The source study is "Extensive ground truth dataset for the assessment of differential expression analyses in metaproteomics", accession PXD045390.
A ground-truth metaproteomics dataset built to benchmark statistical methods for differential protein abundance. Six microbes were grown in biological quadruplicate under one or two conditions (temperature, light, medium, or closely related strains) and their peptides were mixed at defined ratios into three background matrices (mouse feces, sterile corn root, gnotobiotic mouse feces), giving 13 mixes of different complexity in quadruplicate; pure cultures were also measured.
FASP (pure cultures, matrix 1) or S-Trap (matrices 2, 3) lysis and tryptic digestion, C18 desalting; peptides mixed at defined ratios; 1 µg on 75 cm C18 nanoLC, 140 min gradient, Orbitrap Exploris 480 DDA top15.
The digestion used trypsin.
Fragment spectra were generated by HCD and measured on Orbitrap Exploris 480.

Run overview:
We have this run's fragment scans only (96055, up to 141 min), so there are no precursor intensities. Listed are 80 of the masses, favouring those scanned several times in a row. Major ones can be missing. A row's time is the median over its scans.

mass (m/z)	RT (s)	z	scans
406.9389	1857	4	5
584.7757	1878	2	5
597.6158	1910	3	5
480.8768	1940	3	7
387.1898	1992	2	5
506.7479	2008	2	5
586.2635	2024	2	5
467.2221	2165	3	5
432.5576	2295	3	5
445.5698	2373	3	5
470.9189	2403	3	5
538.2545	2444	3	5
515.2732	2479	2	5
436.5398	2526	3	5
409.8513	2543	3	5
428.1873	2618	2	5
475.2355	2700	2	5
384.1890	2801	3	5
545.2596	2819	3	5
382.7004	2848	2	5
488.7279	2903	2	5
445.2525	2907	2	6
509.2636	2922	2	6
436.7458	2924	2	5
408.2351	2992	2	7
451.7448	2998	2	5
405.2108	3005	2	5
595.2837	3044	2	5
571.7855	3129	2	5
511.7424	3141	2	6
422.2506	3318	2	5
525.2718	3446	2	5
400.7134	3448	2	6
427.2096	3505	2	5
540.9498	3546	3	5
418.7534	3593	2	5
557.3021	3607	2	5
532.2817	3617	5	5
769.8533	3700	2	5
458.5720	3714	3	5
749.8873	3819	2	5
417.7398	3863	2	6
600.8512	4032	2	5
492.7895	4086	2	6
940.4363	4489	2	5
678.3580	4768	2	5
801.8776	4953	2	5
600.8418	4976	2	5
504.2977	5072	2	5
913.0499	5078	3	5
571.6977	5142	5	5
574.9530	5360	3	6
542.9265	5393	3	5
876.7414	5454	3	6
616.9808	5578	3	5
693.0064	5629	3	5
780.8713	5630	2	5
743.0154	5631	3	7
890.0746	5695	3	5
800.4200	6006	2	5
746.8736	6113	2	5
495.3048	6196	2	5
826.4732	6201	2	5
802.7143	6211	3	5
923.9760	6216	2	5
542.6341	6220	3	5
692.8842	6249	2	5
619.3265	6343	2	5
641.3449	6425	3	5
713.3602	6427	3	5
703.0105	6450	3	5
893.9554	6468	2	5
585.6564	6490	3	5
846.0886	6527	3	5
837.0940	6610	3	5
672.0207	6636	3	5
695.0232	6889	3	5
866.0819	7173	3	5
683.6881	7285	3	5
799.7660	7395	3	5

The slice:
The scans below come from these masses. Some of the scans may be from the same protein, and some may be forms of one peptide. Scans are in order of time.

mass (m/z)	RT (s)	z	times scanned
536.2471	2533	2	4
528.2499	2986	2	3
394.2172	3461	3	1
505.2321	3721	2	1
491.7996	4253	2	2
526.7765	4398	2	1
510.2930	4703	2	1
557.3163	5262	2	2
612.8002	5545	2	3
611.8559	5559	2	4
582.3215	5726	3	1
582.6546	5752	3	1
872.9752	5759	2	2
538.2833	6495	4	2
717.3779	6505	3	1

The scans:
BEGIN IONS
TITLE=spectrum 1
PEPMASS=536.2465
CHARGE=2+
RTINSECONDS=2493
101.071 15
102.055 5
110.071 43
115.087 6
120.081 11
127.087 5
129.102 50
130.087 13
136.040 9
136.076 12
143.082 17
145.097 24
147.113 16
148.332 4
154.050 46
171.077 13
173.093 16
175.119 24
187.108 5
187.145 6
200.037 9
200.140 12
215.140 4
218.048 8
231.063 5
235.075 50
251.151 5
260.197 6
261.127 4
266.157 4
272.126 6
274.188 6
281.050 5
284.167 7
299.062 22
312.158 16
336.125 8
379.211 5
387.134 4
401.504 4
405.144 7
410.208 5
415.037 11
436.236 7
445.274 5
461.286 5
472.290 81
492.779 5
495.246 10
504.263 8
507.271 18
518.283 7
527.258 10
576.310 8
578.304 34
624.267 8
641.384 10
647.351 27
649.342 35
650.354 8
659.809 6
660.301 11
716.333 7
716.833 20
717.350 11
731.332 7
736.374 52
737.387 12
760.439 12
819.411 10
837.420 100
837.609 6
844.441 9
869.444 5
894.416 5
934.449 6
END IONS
ID: SM[Oxidation]TSAAAFNR [0.99]
Assigned peaks:
imm(F): 120.081
b2-CH4SO: 171.077
y1: 175.119
b2: 235.075
b3-CH4SO: 272.126
b3: 336.125
b4-H2O: 405.144
y8-H2O++: 410.208
y3: 436.236
y4: 507.271
y5: 578.304
y6: 649.342
y7: 736.374
y8-H2O: 819.411
y8: 837.420

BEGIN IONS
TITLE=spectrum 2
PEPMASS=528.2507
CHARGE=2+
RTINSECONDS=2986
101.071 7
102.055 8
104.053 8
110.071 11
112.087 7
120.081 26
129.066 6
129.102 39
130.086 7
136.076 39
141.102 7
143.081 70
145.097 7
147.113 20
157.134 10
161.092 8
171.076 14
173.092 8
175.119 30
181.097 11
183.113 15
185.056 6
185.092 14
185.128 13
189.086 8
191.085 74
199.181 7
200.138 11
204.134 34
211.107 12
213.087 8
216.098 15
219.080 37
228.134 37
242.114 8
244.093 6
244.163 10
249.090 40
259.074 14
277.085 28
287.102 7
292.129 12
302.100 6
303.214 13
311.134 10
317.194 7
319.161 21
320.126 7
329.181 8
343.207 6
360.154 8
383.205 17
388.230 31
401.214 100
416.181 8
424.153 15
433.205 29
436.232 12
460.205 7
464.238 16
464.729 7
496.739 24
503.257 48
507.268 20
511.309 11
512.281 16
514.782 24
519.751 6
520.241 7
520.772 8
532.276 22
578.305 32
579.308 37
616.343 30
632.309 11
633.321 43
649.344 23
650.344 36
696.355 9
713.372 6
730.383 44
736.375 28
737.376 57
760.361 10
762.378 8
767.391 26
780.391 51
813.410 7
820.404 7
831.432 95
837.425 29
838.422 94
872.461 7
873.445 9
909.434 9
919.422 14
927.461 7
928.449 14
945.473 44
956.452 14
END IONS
Against scan 1, the neutral mass is about 15.99 Da lighter. Recurring here: that scan's y1, y3, y4, y5, y6, y7 and y8. Shifted by that mass: scan 1's b2 to 219.080, b3 to 320.126.
ID: SMTSAAAFNR [0.99]
Assigned peaks:
imm(M): 104.053
imm(R-NH3): 112.087
imm(F): 120.081
y1: 175.119
a2: 191.085
b2: 219.080
a3: 292.129
b3: 320.126
y3: 436.232
y4: 507.268
y5: 578.305
y6: 649.344
y7: 736.375
y8-NH3: 820.404
y8: 837.425

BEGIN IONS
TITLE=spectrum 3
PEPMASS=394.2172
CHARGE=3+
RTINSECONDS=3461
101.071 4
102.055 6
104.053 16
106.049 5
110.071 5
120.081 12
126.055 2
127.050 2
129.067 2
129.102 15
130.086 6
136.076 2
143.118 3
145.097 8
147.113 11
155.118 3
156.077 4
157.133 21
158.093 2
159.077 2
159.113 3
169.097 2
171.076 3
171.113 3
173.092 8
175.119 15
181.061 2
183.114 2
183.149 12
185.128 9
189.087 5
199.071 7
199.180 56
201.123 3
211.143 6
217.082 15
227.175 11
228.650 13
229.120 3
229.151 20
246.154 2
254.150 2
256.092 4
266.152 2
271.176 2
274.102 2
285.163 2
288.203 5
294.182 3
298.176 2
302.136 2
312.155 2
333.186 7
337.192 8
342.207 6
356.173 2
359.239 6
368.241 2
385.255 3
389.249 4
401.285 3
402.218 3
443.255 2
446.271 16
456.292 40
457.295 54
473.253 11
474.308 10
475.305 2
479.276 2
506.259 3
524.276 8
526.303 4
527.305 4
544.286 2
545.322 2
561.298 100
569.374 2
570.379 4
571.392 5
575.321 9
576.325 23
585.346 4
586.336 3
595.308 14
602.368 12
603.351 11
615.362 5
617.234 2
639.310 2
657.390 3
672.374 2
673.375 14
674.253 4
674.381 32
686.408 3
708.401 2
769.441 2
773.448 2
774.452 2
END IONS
ID: KAAMALAETFK [0.90]
Assigned peaks:
imm(E): 102.055
imm(M): 104.053
imm(F): 120.081
y1-H2O: 129.102
y1-NH3: 130.086
y1: 147.113
b2-NH3: 183.114
b3-NH3: 254.150
b3: 271.176
b6-NH3++: 285.163
y2: 294.182
b4: 402.218
b5: 473.253
y4-H2O: 506.259
y4: 524.276
b6: 586.336
y5: 595.308
y6: 708.401

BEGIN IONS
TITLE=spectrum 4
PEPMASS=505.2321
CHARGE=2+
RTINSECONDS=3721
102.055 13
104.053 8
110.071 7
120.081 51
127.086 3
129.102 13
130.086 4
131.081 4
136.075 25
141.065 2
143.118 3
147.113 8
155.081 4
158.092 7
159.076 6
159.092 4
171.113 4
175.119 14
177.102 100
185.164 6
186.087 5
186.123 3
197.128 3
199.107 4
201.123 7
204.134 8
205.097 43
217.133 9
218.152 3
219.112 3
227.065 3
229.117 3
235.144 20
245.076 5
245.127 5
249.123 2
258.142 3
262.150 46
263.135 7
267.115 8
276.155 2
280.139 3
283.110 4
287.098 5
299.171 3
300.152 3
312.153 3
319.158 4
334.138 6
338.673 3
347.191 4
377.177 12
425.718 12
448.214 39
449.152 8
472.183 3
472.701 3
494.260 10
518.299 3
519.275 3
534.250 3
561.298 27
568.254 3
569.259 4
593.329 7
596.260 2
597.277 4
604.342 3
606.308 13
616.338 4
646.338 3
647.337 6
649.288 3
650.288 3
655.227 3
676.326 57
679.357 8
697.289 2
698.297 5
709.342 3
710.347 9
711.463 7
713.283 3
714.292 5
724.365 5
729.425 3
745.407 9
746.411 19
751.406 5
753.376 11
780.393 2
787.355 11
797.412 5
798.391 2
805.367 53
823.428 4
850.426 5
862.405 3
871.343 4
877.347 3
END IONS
ID: GFEDIADSR [0.99]
Assigned peaks:
imm(E): 102.055
imm(F): 120.081
y1-NH3: 158.092
y1: 175.119
a2: 177.102
internal DI-CO: 201.123
b2: 205.097
internal ED-H2O: 227.065
internal DI: 229.117
internal ED: 245.076
y2: 262.150
b3: 334.138
y3: 377.177
y4: 448.214
y5: 561.298
y6: 676.326
y7-H2O: 787.355
y7: 805.367
Probably co-isolated: TGPFSSIDGK [z=2] - y1 147.113, b2 159.076, y2 204.134, y3 319.158, y5 519.275, y6 606.308, y7 753.376, y8 850.426

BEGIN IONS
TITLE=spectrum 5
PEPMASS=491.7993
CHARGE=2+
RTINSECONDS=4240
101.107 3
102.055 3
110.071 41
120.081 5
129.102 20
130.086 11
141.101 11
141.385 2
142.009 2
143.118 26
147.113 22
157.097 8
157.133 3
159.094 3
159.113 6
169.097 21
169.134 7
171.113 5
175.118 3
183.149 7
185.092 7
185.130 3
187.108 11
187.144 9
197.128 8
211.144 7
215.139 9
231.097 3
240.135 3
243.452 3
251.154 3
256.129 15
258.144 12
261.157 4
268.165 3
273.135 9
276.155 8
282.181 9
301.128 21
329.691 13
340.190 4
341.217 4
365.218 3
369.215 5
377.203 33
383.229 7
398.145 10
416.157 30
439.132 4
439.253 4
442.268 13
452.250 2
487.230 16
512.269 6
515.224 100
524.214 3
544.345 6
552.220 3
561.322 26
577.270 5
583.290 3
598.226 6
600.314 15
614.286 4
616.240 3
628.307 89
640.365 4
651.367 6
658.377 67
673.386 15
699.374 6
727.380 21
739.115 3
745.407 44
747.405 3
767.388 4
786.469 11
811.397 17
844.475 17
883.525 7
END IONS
ID: VPLEVALNK [0.90]
Assigned peaks:
imm(K): 101.107
imm(E): 102.055
y1-H2O: 129.102
y1-NH3: 130.086
y1: 147.113
a2: 169.134
b2: 197.128
y2: 261.157
b4: 439.253
y8++: 442.268
y5: 544.345
y6: 673.386
y7: 786.469
y8: 883.525
Probably co-isolated: HYDVIVSPAITEK [z=3] - y2 276.155, b2 301.128, y3 377.203, b3 416.157, b4 515.224, y5 561.322, b5 628.307, y6 658.377, b6 727.380, y7 745.407, y8 844.475

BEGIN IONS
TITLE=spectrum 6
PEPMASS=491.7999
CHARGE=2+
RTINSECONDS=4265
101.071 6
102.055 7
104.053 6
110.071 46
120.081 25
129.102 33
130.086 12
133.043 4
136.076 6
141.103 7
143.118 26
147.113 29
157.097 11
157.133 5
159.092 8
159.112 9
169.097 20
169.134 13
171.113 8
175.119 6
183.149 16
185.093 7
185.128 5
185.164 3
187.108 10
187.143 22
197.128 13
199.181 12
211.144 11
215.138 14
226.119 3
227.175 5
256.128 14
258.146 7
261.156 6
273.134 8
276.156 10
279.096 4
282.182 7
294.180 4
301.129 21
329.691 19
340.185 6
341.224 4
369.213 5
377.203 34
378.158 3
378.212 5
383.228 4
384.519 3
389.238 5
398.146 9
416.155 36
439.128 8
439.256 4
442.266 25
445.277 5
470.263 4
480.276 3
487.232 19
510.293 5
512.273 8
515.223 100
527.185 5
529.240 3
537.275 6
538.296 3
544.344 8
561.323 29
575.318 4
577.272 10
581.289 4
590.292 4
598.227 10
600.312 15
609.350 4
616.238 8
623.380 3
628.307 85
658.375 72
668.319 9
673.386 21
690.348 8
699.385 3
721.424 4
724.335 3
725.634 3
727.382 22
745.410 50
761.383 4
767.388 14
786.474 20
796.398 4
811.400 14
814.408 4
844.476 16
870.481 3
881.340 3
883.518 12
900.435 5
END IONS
The same precursor as scan 5 and at about the same time. Shared peaks include scan 5's b4, y1, y2, y5, y6, y7, y8 and y8++.
ID: VPLEVALNK [0.90]
Assigned peaks:
imm(E): 102.055
y1-H2O: 129.102
y1-NH3: 130.086
y1: 147.113
a2: 169.134
b2: 197.128
y2: 261.156
b4: 439.256
y8++: 442.266
y4: 445.277
y5: 544.344
y6: 673.386
y7: 786.474
y8: 883.518
Probably co-isolated: HYDVIVSPAITEK [z=3] - y2 276.156, b2 301.129, y3 377.203, b3 416.155, b4 515.223, y5 561.323, b5 628.307, y6 658.375, b6 727.382, y7 745.410, b7 814.408, y8 844.476

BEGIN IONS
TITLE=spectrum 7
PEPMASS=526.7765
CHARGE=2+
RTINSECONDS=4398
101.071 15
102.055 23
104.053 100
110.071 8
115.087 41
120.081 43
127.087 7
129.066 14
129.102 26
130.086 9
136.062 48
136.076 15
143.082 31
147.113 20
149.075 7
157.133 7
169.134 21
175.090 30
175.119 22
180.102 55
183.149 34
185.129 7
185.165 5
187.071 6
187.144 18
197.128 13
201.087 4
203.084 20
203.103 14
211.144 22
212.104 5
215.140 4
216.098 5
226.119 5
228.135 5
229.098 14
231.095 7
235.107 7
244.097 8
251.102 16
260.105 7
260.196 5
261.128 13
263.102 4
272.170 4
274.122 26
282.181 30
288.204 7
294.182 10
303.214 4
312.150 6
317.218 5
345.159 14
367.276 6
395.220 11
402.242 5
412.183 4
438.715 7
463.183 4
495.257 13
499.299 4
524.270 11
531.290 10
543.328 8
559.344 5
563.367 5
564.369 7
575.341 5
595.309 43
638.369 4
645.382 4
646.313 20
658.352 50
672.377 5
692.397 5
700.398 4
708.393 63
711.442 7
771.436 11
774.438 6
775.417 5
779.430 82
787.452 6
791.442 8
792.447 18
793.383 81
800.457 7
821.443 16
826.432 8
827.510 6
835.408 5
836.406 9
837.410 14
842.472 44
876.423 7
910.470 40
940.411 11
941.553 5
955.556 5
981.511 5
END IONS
Relative to scan 3, this peptide measures about 128.09 Da lighter. Recurring here: scan 3's y1, y2, y4, y5 and y6. Shifted by that mass: that scan's b3 to 143.082 (b2 here), b4 to 274.122 (b3 here), b5 to 345.159 (b4 here).
ID: AAMALAETFK [0.99]
Assigned peaks:
imm(E): 102.055
imm(M): 104.053
a2: 115.087
imm(F): 120.081
y1-H2O: 129.102
y1-NH3: 130.086
b2: 143.082
y1: 147.113
b3: 274.122
y2: 294.182
b4: 345.159
y4: 524.270
y5: 595.309
y6: 708.393
y7: 779.430
y8: 910.470
y9: 981.511

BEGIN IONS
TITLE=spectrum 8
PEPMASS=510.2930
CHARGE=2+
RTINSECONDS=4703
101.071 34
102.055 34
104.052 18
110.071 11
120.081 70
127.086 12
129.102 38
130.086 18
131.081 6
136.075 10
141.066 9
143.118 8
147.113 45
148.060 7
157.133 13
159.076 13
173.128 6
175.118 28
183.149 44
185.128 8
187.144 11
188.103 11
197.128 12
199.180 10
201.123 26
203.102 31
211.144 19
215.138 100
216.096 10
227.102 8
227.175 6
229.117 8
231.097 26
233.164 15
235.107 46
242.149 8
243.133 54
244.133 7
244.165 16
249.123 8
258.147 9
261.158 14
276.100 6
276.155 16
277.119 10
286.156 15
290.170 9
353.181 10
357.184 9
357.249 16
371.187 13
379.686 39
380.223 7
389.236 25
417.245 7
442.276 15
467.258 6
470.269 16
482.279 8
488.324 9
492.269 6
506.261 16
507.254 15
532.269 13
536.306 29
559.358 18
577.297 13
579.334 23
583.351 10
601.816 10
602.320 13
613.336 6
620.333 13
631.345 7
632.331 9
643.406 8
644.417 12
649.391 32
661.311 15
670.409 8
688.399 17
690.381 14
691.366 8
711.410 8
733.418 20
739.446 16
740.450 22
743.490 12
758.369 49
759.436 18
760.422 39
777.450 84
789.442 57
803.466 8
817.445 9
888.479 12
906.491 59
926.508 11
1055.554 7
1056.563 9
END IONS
ID: LEQLFLEK [0.99]
Assigned peaks:
imm(Q): 101.071
imm(E): 102.055
imm(F): 120.081
y1-H2O: 129.102
y1-NH3: 130.086
y1: 147.113
a2: 215.138
b2: 243.133
y2-H2O: 258.147
y2: 276.155
b3-H2O: 353.181
b3: 371.187
y6-H2O++: 380.223
y3: 389.236
y4: 536.306
b5-H2O: 613.336
b5: 631.345
y5: 649.391
y6-H2O: 759.436
y6-NH3: 760.422
y6: 777.450
y7-H2O: 888.479
y7: 906.491

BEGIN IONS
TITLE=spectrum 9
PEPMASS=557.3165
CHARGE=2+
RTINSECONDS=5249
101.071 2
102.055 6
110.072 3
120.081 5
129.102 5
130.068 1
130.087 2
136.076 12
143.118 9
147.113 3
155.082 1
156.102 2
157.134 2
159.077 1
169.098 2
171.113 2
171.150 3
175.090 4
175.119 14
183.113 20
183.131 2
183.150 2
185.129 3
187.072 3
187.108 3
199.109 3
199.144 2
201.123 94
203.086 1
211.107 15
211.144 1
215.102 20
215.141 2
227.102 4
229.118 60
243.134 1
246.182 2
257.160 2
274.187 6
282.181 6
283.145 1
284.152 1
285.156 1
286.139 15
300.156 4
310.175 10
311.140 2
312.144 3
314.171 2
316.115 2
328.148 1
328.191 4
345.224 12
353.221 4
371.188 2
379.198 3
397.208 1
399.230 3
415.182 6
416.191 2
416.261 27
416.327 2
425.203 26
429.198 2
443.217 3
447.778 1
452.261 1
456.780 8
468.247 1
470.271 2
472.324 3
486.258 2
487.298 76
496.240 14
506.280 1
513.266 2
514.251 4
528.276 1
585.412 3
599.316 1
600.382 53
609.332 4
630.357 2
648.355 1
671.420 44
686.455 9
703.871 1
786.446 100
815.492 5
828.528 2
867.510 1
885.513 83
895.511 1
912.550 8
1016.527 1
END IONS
ID: EVVDALAAAVR [0.99]
Assigned peaks:
a1: 102.055
internal AV-CO: 143.118
internal AL-CO: 157.134
internal DA-CO: 159.077
internal AV: 171.113
internal VV-CO: 171.150
y1: 175.119
internal AL: 185.129
internal DA: 187.072
internal VD-CO: 187.108
internal VV: 199.144
a2: 201.123
b2-H2O: 211.107
internal VD: 215.102
b2: 229.118
y2-NH3: 257.160
y2: 274.187
internal VDA: 286.139
internal DAL: 300.156
b3-H2O: 310.175
internal VVD: 314.171
y3: 345.224
y4-NH3: 399.230
y4: 416.261
b4-H2O: 425.203
b4: 443.217
y5-NH3: 470.271
a5: 486.258
y5: 487.298
b5-H2O: 496.240
b5: 514.251
y6: 600.382
y7: 671.420
y8: 786.446
y9-H2O: 867.510
y9: 885.513
Probably co-isolated: MAPETLALIR [z=2] - b2 203.086, y4 472.324, y5 585.412, y6 686.455, y7 815.492, y8 912.550

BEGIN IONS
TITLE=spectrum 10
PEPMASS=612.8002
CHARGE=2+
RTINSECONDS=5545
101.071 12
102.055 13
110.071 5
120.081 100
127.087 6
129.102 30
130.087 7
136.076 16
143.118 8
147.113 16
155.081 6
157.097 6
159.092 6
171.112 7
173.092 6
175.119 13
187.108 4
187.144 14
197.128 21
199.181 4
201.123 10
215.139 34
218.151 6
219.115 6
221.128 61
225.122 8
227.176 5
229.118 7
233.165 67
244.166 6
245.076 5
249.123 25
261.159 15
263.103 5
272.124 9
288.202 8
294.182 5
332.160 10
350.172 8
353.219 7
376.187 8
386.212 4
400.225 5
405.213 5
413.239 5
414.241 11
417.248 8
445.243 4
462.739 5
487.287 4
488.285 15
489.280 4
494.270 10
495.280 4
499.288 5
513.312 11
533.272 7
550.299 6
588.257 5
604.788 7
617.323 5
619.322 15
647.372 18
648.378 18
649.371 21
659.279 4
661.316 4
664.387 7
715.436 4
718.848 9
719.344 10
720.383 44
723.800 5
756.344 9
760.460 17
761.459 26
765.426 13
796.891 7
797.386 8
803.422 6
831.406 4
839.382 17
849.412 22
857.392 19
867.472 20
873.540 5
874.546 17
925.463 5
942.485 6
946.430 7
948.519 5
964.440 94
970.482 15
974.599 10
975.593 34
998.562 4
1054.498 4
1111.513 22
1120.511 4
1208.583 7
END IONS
ID: LFDETMAELR [0.99]
Assigned peaks:
imm(E): 102.055
imm(F): 120.081
y1: 175.119
a2: 233.165
b2: 261.159
y2: 288.202
b3: 376.187
y3: 417.248
y4: 488.285
y5: 619.322
y7-H2O: 831.406
y7: 849.412
y8-H2O: 946.430
y8: 964.440
y9: 1111.513
Probably co-isolated: ANMRDPATLFAVQQFK [z=3] - y1 147.113, y2 294.182, y4 550.299, b5 588.257, y5 649.371, b7 756.344, b8 857.392, y7 867.472, b9 970.482

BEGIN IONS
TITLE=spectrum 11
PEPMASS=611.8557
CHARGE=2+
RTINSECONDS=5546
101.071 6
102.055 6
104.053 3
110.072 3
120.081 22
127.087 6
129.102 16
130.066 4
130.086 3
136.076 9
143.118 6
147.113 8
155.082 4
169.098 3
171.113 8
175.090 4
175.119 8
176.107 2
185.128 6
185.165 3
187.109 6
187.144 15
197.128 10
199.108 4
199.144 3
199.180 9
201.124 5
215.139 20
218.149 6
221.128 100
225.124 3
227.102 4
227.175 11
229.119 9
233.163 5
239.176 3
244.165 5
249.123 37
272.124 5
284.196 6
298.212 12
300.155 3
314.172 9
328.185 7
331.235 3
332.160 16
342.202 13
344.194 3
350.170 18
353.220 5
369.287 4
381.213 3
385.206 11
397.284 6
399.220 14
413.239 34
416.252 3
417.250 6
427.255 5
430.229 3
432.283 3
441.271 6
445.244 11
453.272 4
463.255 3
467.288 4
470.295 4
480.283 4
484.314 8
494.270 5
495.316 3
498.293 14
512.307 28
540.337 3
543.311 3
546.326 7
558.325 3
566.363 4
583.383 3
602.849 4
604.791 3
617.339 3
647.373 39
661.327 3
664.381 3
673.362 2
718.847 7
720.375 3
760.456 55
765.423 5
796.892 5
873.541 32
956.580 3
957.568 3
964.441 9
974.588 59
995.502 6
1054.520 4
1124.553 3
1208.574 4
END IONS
ID: TFTLITNTLAK [0.99]
Assigned peaks:
imm(F): 120.081
y1-H2O: 129.102
y1-NH3: 130.086
y1: 147.113
internal LA: 185.128
internal TL-CO: 187.144
internal TL-H2O: 197.128
internal LI-CO: 199.180
y2-NH3: 201.124
internal TL: 215.139
y2: 218.149
a2: 221.128
internal LI: 227.175
b2: 249.123
y3: 331.235
b3-H2O: 332.160
b3: 350.170
internal ITNT: 430.229
y4: 432.283
b4-H2O: 445.244
b4: 463.255
y5: 546.326
b5-H2O: 558.325
precursor-H2O++: 602.849
y6: 647.373
y7: 760.456
y8: 873.541
y9-H2O: 956.580
y9-NH3: 957.568
y9: 974.588

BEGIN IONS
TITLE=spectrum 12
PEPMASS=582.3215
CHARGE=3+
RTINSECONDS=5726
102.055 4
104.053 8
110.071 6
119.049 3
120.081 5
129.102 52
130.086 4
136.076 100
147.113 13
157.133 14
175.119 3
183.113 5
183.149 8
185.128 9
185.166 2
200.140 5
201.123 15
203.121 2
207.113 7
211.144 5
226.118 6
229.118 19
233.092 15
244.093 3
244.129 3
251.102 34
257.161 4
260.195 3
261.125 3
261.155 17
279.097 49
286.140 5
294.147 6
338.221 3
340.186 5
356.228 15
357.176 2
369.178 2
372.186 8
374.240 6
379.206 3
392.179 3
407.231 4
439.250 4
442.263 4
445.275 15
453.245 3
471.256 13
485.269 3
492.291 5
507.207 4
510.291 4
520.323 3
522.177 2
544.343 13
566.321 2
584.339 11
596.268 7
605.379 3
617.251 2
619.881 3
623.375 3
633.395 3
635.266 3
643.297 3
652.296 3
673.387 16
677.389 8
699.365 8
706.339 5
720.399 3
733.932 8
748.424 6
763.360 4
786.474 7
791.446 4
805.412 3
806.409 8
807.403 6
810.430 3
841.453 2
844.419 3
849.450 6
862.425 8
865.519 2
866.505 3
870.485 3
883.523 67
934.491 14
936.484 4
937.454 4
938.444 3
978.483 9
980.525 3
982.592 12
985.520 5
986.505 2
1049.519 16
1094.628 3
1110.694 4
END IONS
Relative to scan 6, this peptide measures about 762.36 Da heavier. Recurring here: that scan's y1, y2, y4, y5, y6, y7, y8 and y8++.
ID: YDIDGAKVPLEVALNK [0.99]
Assigned peaks:
imm(E): 102.055
y1-H2O: 129.102
y1-NH3: 130.086
imm(Y): 136.076
y1: 147.113
internal AL-CO: 157.133
internal PL-CO: 183.149
internal AL: 185.128
internal AK: 200.140
internal PL: 211.144
internal DGA: 244.093
y2-NH3: 244.129
a2: 251.102
internal GAK: 257.161
y2: 261.155
b2: 279.097
internal PLE: 340.186
y3-H2O: 356.228
internal IDGA: 357.176
internal DGAK: 372.186
y3: 374.240
b3: 392.179
y8++: 442.263
y4: 445.275
b4: 507.207
internal PLEVA: 510.291
y5: 544.343
b6-H2O: 617.251
y12++: 619.881
internal PLEVAL: 623.375
b6: 635.266
y6: 673.387
y13++: 677.389
y14++: 733.932
b7: 763.360
y7: 786.474
y15++: 791.446
b8-H2O: 844.419
b8: 862.425
y8-H2O: 865.519
y8-NH3: 866.505
y8: 883.523
y9: 982.592
y10: 1110.694
Probably co-isolated: IDGEDLLIM[Oxidation]K [z=2] - b2 229.118, b3 286.140, y2 294.147, y3 407.231, y5 633.395, b6 643.297, y6 748.424, y8 934.491, y9 1049.519

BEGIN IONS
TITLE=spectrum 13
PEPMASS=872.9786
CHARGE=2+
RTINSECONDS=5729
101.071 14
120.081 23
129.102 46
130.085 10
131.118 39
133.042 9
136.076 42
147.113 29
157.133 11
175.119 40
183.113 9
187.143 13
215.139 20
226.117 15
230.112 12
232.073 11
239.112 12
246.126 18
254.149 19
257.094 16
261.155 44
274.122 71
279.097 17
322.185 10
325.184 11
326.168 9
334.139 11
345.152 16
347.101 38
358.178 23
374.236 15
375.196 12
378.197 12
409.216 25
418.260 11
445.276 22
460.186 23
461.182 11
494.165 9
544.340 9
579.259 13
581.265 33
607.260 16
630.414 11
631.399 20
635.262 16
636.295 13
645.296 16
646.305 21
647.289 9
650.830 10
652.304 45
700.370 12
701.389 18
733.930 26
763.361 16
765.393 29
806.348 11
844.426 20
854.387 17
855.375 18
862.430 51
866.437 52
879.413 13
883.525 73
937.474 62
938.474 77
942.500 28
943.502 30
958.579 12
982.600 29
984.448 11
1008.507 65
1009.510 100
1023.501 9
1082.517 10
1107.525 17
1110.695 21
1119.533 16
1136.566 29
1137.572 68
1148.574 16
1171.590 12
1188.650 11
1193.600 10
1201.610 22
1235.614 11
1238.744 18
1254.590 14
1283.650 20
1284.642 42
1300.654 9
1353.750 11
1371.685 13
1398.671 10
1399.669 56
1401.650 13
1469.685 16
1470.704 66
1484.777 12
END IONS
Same neutral mass as scan 12, at another charge and at about the same time. Shared peaks include that scan's y2, y3, y4, y5, y8, y9, y10 and y14++.
ID: YDIDGAKVPLEVALNK [0.99]
Assigned peaks:
y1-H2O: 129.102
y1-NH3: 130.085
imm(Y): 136.076
y1: 147.113
y2: 261.155
b2: 279.097
y3: 374.236
y4: 445.276
y5: 544.340
b6: 635.262
y14++: 733.930
b7: 763.361
b8-H2O: 844.426
b8: 862.430
y8: 883.525
y9: 982.600
y10: 1110.695
b11: 1201.610
y12: 1238.744
b12-NH3: 1283.650
b12: 1300.654
y13: 1353.750
b14: 1484.777
Probably co-isolated: LC[Carbamidomethyl]ADFQAATLAGDYAR [z=2] - y1 175.119, b2 274.122, y3 409.216, b4 460.186, y5 581.265, y6 652.304, b7 806.348, y8 866.437, y9 937.474, y10 1008.507, y11 1136.566

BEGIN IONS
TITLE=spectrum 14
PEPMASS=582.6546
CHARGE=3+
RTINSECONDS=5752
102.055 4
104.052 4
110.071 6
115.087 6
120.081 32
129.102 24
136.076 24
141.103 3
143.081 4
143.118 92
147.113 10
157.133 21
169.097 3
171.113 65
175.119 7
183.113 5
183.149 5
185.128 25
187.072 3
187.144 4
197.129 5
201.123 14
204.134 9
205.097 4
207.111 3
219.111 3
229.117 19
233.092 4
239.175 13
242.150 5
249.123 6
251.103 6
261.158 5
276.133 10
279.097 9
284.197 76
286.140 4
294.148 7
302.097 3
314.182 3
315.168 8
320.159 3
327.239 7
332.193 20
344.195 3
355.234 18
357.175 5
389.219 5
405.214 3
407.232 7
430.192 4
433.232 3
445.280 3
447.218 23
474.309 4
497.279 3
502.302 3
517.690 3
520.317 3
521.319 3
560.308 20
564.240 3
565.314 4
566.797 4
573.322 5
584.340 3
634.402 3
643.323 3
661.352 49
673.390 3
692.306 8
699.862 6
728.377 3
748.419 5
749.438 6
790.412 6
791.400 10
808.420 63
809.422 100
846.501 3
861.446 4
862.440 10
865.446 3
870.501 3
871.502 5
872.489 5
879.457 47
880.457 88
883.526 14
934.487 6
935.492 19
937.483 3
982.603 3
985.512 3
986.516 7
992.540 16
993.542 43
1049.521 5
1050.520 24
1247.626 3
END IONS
ID: YDIDGAKVPLEVALNK at M+1 [0.50]; YDIDGAKVPLEVLANK at M+1 [0.10]; another sequence or form [0.40]
These differ by one swap of neighbours.
Assigned peaks for the leading candidate:
imm(E): 102.055
y1-H2O: 129.102
imm(Y): 136.076
y1: 147.113
a2: 251.103
y2: 261.158
b2: 279.097
y4: 445.280
b5: 564.240
y6: 673.390
b15-NH3++: 791.400
b8: 862.440
y8: 883.526
y9: 982.603

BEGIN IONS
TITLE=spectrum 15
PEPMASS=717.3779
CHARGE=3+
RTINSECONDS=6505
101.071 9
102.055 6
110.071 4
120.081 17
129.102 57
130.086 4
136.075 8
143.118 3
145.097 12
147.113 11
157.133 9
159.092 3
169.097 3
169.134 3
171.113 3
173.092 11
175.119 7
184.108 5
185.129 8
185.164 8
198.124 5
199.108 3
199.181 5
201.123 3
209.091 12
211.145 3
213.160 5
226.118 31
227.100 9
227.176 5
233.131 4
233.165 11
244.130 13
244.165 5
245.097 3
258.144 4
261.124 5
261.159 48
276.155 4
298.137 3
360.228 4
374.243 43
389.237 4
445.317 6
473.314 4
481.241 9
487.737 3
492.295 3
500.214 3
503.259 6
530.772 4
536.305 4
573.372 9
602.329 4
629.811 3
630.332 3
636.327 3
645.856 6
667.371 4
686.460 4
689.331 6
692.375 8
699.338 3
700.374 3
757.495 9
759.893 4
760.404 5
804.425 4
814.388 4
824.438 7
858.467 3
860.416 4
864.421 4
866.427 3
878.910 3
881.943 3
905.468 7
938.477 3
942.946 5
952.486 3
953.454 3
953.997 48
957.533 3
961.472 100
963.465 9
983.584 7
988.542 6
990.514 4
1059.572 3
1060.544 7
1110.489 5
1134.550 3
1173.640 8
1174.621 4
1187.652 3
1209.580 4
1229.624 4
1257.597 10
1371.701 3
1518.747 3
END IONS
Compared with scan 8, the neutral mass is about 1130.54 Da heavier. The peaks in common include scan 8's y1, y2, y3 and y4.
ID: DKPYQLDDRLEQLFLEK [0.90]
Assigned peaks:
imm(Q): 101.071
imm(E): 102.055
imm(F): 120.081
y1-H2O: 129.102
y1-NH3: 130.086
imm(Y): 136.075
y1: 147.113
b2-H2O: 226.118
b2-NH3: 227.100
b2: 244.130
y2-H2O: 258.144
y2: 276.155
internal LFL: 374.243
y3: 389.237
y4: 536.305
y10++: 645.856
b7: 860.416
y14++: 905.468
y15++: 953.997

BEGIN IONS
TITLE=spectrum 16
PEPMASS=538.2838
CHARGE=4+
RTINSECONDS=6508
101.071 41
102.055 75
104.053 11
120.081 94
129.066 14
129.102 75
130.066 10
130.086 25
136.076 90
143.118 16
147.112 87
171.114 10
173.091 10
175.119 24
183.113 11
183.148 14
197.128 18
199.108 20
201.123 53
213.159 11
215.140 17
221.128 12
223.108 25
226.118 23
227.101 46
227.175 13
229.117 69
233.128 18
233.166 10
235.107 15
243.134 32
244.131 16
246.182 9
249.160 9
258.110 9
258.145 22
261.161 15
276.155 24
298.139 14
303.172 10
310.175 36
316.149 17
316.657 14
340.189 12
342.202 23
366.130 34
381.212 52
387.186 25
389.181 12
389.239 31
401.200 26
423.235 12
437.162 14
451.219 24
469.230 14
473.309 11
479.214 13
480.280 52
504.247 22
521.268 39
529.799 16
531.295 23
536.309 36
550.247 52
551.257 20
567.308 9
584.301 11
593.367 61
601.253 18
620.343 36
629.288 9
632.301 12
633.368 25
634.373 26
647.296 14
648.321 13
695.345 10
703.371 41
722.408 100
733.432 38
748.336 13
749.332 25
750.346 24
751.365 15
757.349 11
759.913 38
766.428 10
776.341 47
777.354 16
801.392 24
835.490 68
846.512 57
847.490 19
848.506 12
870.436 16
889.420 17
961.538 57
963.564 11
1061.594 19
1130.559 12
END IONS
The same neutral mass as scan 15, at another charge and at about the same time. Shared peaks include scan 15's b2, y1, y2, y3 and y4.
ID: DKPYQLDDRLEQLFLEK [0.99]
Assigned peaks:
imm(Q): 101.071
imm(E): 102.055
imm(F): 120.081
y1-H2O: 129.102
y2-NH3++: 130.066
y1-NH3: 130.086
imm(Y): 136.076
y1: 147.112
b2-H2O: 226.118
b2-NH3: 227.101
b2: 244.131
y2-H2O: 258.145
y2: 276.155
b5++: 316.657
internal PYQ: 389.181
y3: 389.239
b8-H2O++: 479.214
b4: 504.247
y4: 536.309
b5: 632.301
y11++: 703.371
b12++: 751.365
y12++: 759.913
Probably co-isolated: YSDIAPELEIVAYK [z=3] - y2 310.175, b3 366.130, y3 381.212, y4 480.280, y5 593.367, y6 722.408, y7 835.490, y9 1061.594

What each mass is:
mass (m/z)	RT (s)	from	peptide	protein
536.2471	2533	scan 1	SM[Oxidation]TSAAAFNR	Peptidase (Q1MBX5)
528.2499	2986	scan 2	SMTSAAAFNR	Peptidase (Q1MBX5)
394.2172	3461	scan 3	KAAMALAETFK	Peptidase (Q1MBX5)
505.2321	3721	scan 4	GFEDIADSR	Peptidase (Q1MBX5)
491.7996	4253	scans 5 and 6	VPLEVALNK	Peptidase (Q1MBX5)
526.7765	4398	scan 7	AAMALAETFK	Peptidase (Q1MBX5)
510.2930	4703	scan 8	LEQLFLEK	Peptidase (Q1MBX5)
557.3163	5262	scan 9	EVVDALAAAVR	Peptidase (Q1MBX5)
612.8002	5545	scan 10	LFDETMAELR	Peptidase (Q1MBX5)
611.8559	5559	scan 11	TFTLITNTLAK	Peptidase (Q1MBX5)
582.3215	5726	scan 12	YDIDGAKVPLEVALNK	Peptidase (Q1MBX5)
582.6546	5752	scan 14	YDIDGAKVPLEVALNK at M+1 (uncertain)	Peptidase (Q1MBX5), if the peptide is right
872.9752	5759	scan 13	YDIDGAKVPLEVALNK	Peptidase (Q1MBX5)
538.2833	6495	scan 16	DKPYQLDDRLEQLFLEK	Peptidase (Q1MBX5)
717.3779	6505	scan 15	DKPYQLDDRLEQLFLEK	Peptidase (Q1MBX5)

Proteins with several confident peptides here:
- Scans 1, 2, 3, 4, 5, 6, 7, 8, 9, 10, 11, 12, 13, 15 and 16: 11 peptides of Peptidase (RL4068, Q1MBX5, Rhizobium johnstonii). These scans cover residues 169-221, 232-242, 247-257, 267-275 and 284-294 of its 618 residues. Scan 14 may belong here too.